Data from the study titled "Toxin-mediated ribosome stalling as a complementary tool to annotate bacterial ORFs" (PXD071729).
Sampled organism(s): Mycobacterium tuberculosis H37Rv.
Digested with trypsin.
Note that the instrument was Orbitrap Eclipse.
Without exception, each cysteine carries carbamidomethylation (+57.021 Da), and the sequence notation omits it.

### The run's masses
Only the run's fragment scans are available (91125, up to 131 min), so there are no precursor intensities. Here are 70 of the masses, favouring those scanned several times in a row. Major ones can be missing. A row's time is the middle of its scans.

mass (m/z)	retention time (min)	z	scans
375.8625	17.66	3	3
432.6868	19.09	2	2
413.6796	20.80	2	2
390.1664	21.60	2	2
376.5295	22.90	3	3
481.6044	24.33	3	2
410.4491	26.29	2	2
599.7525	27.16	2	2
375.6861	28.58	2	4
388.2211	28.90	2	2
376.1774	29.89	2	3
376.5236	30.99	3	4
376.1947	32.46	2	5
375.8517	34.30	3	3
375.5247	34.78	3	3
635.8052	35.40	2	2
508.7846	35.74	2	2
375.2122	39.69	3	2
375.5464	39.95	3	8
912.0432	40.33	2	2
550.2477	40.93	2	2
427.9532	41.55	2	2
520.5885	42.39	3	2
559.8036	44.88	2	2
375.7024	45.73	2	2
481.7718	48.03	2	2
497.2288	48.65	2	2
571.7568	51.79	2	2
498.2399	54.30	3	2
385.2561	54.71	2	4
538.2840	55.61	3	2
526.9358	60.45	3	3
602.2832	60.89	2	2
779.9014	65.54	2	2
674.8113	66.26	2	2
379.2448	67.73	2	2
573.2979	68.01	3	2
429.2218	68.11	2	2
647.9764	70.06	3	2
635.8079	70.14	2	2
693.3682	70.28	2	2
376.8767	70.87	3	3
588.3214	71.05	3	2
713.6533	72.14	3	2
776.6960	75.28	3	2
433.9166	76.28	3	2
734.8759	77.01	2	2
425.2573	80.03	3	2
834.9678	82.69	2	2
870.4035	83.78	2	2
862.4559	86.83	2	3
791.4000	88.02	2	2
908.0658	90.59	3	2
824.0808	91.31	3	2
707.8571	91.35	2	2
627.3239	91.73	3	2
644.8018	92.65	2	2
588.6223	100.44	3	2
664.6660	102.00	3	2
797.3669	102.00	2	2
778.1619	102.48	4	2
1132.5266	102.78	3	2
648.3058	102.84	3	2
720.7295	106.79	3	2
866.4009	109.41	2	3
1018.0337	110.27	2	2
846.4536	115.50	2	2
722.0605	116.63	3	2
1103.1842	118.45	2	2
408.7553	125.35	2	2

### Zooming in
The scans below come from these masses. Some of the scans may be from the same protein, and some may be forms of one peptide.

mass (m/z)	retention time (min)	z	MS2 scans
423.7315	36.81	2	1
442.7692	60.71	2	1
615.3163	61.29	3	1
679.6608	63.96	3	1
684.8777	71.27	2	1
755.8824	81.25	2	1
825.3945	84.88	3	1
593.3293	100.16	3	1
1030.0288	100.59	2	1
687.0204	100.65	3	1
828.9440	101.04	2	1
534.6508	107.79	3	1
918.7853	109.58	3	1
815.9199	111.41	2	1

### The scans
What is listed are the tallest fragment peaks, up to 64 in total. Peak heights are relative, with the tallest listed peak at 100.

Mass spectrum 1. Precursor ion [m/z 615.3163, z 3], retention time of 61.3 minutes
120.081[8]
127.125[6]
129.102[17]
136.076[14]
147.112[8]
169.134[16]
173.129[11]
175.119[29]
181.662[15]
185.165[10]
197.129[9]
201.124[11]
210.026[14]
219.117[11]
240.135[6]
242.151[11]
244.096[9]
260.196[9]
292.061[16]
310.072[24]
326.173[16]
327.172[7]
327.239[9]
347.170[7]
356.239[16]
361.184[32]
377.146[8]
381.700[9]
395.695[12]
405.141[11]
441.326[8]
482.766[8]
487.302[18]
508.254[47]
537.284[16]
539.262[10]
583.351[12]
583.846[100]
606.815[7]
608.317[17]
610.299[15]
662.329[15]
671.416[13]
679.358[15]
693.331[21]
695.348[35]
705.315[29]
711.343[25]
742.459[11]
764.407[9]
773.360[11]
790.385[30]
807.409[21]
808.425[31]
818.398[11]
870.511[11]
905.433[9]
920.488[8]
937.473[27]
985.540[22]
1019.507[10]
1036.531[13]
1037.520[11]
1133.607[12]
Proposed peptide: HATTAGATPVELSAAYQR (confident, 99%)
Fragment matches: Y immonium = 136.076, y1 = 175.119, int. PVE = 326.173, b8-18^2 = 347.170, b9-18^2 = 395.695, y4 = 537.284, b6 = 539.262, y5 = 608.317, b7 = 610.299, b8-18 = 693.331, y6 = 695.348, b8 = 711.343, b9-18 = 790.385, y7 = 808.425, y8 = 937.473, y9-17 = 1019.507, y9 = 1036.531, y10 = 1133.607

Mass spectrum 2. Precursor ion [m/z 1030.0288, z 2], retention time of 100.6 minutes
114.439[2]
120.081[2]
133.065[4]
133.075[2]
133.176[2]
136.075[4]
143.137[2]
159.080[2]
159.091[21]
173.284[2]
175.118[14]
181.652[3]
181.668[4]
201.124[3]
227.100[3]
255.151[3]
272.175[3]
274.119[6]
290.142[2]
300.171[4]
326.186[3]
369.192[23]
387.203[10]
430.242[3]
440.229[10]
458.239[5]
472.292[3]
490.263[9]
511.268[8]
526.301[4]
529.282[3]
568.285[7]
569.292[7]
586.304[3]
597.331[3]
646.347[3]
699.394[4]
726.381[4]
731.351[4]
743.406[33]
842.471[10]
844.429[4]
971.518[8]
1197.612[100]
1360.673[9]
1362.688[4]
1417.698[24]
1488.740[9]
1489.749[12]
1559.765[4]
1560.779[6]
Proposed peptide: LSWLAAGYPEEVPGVTVDR (confident, 99%)
Fragment matches: Y immonium = 136.075, W immonium = 159.091, y1 = 175.118, b2 = 201.124, int. PE = 227.100, int. WL-28 = 272.175, int. SW = 274.119, y2 = 290.142, int. WL = 300.171, b3-18 = 369.192, b3 = 387.203, int. SWLA = 458.239, y4 = 490.263, int. PGVTVD = 569.292, y6 = 646.347, y7-17 = 726.381, y7 = 743.406, y8 = 842.471, b8-18 = 844.429, y9 = 971.518, y11 = 1197.612, y12 = 1360.673, y13 = 1417.698, y14 = 1488.740, y14 isotope = 1489.749, y15 = 1559.765, y15 isotope = 1560.779

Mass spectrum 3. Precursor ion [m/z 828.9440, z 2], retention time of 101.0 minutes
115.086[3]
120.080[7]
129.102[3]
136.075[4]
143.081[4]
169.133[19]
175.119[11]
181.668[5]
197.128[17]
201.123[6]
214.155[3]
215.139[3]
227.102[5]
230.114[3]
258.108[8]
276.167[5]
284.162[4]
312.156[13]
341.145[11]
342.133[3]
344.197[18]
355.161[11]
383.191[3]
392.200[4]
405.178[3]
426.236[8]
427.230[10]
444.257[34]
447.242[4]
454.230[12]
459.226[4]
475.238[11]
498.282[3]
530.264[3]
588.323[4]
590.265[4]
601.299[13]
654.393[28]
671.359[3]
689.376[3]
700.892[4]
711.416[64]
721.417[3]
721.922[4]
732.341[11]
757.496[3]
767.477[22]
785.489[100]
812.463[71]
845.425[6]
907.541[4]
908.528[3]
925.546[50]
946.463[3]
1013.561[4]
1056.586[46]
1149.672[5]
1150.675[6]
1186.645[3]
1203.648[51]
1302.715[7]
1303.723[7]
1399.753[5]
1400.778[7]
Proposed peptide: AADPVFMLTGPIPATR (confident, 99%)
Fragment matches: a2 = 115.086, F immonium = 120.080, b2 = 143.081, int. PV-28 = 169.133, y1 = 175.119, int. PV = 197.128, int. LT = 215.139, a3 = 230.114, b3 = 258.108, y2 = 276.167, int. DPV = 312.156, int. PVF = 344.197, b4 = 355.161, int. ADPV = 383.191, int. FML = 392.200, a5 = 426.236, y4-17 = 427.230, y4 = 444.257, b5 = 454.230, int. DPVF = 459.226, int. PVFM = 475.238, int. PVFML = 588.323, b6 = 601.299, y6 = 654.393, y7 = 711.416, b7 = 732.341, y8 = 812.463, b8 = 845.425, y9-18 = 907.541, y9-17 = 908.528, y9 = 925.546, b9 = 946.463, y10 = 1056.586, y11 = 1203.648, y12 = 1302.715, y12 isotope = 1303.723

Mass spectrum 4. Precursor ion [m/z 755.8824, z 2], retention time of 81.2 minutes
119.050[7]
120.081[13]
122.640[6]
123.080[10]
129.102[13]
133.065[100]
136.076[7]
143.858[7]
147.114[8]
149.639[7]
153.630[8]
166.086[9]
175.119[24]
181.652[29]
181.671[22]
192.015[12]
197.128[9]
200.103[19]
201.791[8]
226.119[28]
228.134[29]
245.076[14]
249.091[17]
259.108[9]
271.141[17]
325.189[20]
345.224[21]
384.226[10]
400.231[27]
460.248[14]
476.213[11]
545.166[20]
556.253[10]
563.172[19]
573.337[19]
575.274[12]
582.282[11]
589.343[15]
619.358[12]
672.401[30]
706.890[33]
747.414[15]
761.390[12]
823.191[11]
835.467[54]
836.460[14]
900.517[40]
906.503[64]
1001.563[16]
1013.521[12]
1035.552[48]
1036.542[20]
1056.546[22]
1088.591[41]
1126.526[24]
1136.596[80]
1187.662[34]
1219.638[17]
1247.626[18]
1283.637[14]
Proposed peptide: GAVM(ox)TEAYVIDAVR (confident, 99%)
Fragment matches: Y immonium = 136.076, y1 = 175.119, b3 = 228.134, y3 = 345.224, y4 = 460.248, b5 = 476.213, y5 = 573.337, y6 = 672.401, y7 = 835.467, y8 = 906.503, y9 = 1035.552, y10 = 1136.596, y11-64 = 1219.638, y11 = 1283.637

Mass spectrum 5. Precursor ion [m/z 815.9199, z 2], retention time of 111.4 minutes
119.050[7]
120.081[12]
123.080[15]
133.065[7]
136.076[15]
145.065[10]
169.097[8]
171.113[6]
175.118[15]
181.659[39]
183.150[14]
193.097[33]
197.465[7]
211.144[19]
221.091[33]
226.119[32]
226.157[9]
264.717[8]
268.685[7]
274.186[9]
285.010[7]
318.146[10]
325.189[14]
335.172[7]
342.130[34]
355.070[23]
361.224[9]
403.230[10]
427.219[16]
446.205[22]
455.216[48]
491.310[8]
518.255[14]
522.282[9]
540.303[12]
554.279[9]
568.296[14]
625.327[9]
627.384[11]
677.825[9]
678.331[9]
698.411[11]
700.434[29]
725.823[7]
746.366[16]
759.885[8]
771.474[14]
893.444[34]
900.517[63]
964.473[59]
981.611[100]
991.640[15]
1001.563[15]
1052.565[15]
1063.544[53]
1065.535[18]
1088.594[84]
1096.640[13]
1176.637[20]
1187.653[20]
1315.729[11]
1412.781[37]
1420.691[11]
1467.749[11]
Proposed peptide: LPDEIVAFIDDEVR (confident, 99%)
Fragment matches: F immonium = 120.081, y1 = 175.118, a2 = 183.150, b2 = 211.144, y2 = 274.186, int. PDE = 342.130, y3 = 403.230, a4 = 427.219, b4 = 455.216, y4 = 518.255, a5 = 540.303, int. PDEIV = 554.279, b5 = 568.296, y6 = 746.366, y7 = 893.444, y8 = 964.473, y9 = 1063.544, y12 = 1420.691

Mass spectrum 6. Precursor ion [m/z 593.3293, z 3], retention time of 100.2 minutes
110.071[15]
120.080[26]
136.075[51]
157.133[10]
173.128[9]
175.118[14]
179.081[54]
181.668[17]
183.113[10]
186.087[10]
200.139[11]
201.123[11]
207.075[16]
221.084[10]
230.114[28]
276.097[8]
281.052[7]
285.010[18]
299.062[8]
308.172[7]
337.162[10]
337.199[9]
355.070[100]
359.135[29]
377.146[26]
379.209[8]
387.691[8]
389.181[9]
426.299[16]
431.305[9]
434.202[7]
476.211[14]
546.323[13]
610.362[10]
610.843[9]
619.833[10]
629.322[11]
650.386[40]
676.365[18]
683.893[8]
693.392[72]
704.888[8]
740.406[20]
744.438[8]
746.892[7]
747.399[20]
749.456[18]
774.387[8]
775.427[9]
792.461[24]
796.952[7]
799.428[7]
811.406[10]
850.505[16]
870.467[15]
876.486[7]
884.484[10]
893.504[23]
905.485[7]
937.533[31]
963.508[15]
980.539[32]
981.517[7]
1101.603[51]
Proposed peptide: GGALAGIHPVDLGALAW(kyn)R (doubtful, 35%) or another sequence or form (leaning, 65%)
Fragment matches: H immonium = 110.071, y1 = 175.118, b3 = 186.087, y11^2 = 619.833, y12^2 = 676.365, y13^2 = 704.888, y14^2 = 740.406, y15^2 = 796.952, y8 = 905.485, b12 = 1101.603

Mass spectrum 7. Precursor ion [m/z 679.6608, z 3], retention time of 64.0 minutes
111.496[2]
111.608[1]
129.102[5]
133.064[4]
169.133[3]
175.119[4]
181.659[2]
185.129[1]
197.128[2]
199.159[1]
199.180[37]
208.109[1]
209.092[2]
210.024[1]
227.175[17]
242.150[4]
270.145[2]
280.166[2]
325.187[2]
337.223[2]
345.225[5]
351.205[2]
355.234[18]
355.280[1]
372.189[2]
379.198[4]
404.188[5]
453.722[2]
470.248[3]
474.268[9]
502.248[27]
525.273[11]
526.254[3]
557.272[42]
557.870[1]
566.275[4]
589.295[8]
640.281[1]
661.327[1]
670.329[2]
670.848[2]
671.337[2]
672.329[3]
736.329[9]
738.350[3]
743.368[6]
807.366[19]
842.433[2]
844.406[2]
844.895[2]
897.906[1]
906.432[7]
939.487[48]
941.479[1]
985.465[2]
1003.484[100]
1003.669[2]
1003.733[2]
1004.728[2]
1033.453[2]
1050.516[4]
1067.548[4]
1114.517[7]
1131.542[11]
Proposed peptide: unknown
Several fragments fit a peptide of similar m/z: LIQPVAM(ox)DEGLR/2 at m/z 679.36, with y1 = 175.119, b2 = 227.175, y3 = 345.225, b3 = 355.234, y4 = 474.268, y5 = 589.295, y6 = 736.329, y7 = 807.366, y8 = 906.432, y9 = 1003.484, y10 = 1131.542

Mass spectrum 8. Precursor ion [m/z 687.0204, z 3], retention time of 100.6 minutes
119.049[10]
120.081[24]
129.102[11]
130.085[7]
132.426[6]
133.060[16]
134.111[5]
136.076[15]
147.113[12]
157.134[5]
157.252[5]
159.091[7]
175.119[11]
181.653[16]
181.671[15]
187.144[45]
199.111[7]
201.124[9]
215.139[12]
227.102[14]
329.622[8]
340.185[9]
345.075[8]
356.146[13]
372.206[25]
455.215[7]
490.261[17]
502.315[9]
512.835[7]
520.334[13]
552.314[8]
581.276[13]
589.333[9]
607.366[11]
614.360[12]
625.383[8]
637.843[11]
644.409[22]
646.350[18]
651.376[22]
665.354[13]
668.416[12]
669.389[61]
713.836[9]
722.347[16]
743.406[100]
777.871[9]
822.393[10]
The same neutral mass as scan 2, in a different charge state and at about the same time. The peaks in common include scan 2's b2, y1, y4, y6 and y7.
Proposed peptide: LSWLAAGYPEEVPGVTVDR (fairly confident, 90%)
Fragment matches: Y immonium = 136.076, W immonium = 159.091, y1 = 175.119, b2 = 201.124, int. PEE = 356.146, y7^2 = 372.206, int. PEEV = 455.215, y4 = 490.261, y5 = 589.333, y6 = 646.350, y7 = 743.406

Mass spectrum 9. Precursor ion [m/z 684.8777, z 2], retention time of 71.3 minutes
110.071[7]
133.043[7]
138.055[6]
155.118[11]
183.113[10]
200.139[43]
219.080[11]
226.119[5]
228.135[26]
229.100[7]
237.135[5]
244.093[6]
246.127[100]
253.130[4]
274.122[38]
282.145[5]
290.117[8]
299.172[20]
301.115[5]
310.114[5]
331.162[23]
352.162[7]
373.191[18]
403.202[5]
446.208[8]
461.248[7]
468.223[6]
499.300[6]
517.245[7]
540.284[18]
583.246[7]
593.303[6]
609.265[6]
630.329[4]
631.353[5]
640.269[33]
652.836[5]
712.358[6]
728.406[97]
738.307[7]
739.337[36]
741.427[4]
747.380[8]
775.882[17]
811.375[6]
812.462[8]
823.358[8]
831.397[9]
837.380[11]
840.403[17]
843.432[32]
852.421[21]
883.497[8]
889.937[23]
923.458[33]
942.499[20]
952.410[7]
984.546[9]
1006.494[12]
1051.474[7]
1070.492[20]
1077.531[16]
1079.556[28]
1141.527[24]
Proposed peptide: AAELTAAELGPAVR (fairly confident, 90%)
Fragment matches: y5 = 499.300, y7 = 741.427, y8 = 812.462, y9 = 883.497, y10 = 984.546
Likely also present: NLAM(ox)ALVGDHPGAS/2 at m/z 684.83, with b2 = 228.135, b3 = 299.172, y4 = 331.162, b4 = 446.208, y5 = 468.223, b5 = 517.245, y6 = 583.246, b6 = 630.329, y7 = 640.269, y8 = 739.337, y9 = 852.421, y10 = 923.458, y11 = 1070.492, y12 = 1141.527

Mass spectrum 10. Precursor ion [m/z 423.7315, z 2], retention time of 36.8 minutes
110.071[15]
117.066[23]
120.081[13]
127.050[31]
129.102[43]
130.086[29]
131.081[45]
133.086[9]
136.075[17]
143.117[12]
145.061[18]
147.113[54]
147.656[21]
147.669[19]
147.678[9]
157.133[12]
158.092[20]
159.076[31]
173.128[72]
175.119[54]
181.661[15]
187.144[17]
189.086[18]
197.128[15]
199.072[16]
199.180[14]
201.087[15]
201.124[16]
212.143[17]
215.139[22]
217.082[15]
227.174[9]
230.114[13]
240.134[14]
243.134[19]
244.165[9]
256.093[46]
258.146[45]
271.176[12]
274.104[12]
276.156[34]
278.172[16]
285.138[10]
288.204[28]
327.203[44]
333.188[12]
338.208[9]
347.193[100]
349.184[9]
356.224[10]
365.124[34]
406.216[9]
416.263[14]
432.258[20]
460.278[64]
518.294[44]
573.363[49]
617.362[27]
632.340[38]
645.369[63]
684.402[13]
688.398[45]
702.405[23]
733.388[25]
Proposed peptide: GSELIAEK (confident, 99%)
Fragment matches: a2 = 117.066, b2-18 = 127.050, y1-18 = 129.102, y1-17 = 130.086, b2 = 145.061, y1 = 147.113, b3-18 = 256.093, y2-18 = 258.146, b3 = 274.104, y2 = 276.156, y3 = 347.193, y4 = 460.278, y5 = 573.363, y6 = 702.405
Likely also present: SAAVTEIR/2 at m/z 423.74, with b2 = 159.076, y1 = 175.119, b3 = 230.114, y2 = 288.204, y4 = 518.294, y5 = 617.362, y6 = 688.398

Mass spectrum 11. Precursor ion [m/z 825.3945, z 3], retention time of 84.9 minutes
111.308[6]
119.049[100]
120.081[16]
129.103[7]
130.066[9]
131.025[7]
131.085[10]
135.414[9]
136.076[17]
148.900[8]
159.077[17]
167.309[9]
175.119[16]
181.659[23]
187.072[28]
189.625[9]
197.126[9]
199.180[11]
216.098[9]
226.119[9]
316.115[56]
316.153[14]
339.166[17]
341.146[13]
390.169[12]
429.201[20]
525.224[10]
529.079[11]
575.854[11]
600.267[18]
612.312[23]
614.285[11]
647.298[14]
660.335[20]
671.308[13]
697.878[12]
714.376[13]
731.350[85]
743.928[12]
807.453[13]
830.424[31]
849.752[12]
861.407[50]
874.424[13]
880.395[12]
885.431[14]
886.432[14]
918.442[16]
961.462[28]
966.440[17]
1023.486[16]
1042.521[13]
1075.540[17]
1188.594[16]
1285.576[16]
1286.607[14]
Proposed peptide: DAEILATNTSATGDLDTLAGHCAR isolated at M+1 (fairly confident, 90%)
Fragment matches: a2 = 159.077, y1 = 175.119, b2 = 187.072, b3 = 316.115, b4 = 429.201, y5 = 600.267, y6 = 671.308, b7 = 714.376, y17^2 = 880.395, y8 = 885.431, y8 isotope = 886.432, y19^2 = 966.440, b12 = 1188.594, y12 = 1285.576

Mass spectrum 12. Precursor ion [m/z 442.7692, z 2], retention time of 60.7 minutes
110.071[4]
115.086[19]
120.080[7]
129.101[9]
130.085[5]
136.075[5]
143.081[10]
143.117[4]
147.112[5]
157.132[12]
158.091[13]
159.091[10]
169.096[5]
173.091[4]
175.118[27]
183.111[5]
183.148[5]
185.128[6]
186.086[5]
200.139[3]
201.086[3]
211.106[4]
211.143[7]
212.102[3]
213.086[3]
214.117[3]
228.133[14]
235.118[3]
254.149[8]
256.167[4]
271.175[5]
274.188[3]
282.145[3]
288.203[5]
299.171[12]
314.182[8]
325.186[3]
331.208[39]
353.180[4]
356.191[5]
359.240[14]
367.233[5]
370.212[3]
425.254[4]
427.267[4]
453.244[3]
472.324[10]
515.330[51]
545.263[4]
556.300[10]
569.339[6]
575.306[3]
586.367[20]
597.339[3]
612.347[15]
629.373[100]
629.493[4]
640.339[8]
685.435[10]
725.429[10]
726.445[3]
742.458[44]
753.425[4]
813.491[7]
Proposed peptide: AALNALGVR (confident, 99%)
Fragment matches: a2 = 115.086, b2 = 143.081, int. AL-28 = 157.132, y1-17 = 158.091, y1 = 175.118, int. AL = 185.128, int. NA = 186.086, int. LN-28 = 200.139, int. LN = 228.133, b3 = 256.167, y2 = 274.188, int. ALN = 299.171, y3-17 = 314.182, y3 = 331.208, b4-17 = 353.180, int. NALG = 356.191, b4 = 370.212, y4-17 = 427.267, y5 = 515.330, y6-17 = 612.347, y6 = 629.373, y7-17 = 725.429, y7 = 742.458, y8 = 813.491
Likely also present: EAVNLALR/2 at m/z 443.26, with b2 = 201.086, y2 = 288.203, y3 = 359.240, y4 = 472.324, y5 = 586.367, y6 = 685.435

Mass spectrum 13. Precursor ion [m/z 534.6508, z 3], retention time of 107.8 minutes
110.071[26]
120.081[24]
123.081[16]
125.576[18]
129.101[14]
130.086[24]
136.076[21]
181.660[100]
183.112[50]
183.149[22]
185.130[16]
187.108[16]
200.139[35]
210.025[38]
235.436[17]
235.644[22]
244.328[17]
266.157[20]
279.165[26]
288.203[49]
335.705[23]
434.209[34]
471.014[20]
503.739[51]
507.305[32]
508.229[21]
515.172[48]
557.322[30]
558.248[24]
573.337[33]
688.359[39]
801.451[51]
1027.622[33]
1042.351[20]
Proposed peptide: QVPLHILLDGLDLR (fairly confident, 90%)
Fragment matches: H immonium = 110.071, a2 = 200.139, b5-18^2 = 279.165, y2 = 288.203, b6-18^2 = 335.705, b5-18 = 557.322, y5 = 573.337, y6 = 688.359, y7 = 801.451, y9 = 1027.622

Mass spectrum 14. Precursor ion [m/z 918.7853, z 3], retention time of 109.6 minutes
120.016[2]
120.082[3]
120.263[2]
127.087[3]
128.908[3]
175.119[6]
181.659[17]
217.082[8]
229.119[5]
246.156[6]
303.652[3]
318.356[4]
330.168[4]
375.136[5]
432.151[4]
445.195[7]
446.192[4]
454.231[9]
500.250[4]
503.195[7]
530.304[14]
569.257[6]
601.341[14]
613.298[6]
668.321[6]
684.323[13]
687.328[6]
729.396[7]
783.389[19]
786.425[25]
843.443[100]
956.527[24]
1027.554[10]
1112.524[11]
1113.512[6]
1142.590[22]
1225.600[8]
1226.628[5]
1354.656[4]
Proposed peptide: TDIDPAAVDDVIAGCVDAIGGQAGNIAR (confident, 99%)
Fragment matches: y1 = 175.119, b2 = 217.082, int. DI = 229.119, y2 = 246.156, b3 = 330.168, int. CVD = 375.136, int. GCVD = 432.151, b4 = 445.195, int. PAAVD = 454.231, y5 = 530.304, int. PAAVDD = 569.257, y6 = 601.341, b7 = 684.323, y7 = 729.396, b8 = 783.389, y8 = 786.425, y9 = 843.443, y10 = 956.527, y11 = 1027.554, b11 = 1112.524, y12 = 1142.590, b12 = 1225.600

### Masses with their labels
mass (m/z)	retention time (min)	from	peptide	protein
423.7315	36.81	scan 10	GSELIAEK	fadA6
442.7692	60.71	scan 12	AALNALGVR	Rv3717
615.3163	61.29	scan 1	HATTAGATPVELSAAYQR	Rv2417c
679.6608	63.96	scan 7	unknown	-
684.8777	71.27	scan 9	AAELTAAELGPAVR	Rv2417c
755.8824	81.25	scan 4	GAVM(ox)TEAYVIDAVR	fadA6
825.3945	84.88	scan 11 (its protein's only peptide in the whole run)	DAEILATNTSATGDLDTLAGHCAR isolated at M+1	mazE3 (rests on one peptide)
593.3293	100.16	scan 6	GGALAGIHPVDLGALAW(kyn)R (only a guess)	fadA6, if the peptide is right
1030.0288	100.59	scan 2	LSWLAAGYPEEVPGVTVDR	fadA6
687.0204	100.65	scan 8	LSWLAAGYPEEVPGVTVDR	fadA6
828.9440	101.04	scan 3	AADPVFMLTGPIPATR	fadA6
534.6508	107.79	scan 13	QVPLHILLDGLDLR	Rv2417c
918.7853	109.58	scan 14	TDIDPAAVDDVIAGCVDAIGGQAGNIAR	fadA6
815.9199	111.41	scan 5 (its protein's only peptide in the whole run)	LPDEIVAFIDDEVR	mazE3 (rests on one peptide)

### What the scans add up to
- Scans 1, 9 and 13: 3 peptides of DegV domain-containing protein Rv2417c (Rv2417c, P9WP05). These scans cover residues 25-38, 52-69 and 94-107 of its 280 residues.
- Scans 2, 3, 4, 8, 10 and 14: 5 peptides of Steroid 3-ketoacyl-CoA thiolase FadA6 (fadA6, I6XHJ3). These scans cover residues 19-32, 62-108, 181-188 and 297-312 of its 407 residues. Scan 6 may belong here too.
- Scans 5 and 11: 2 peptides of Antitoxin MazE3 (mazE3, O53451). These scans cover residues 37-50 and 77-100 of its 106 residues.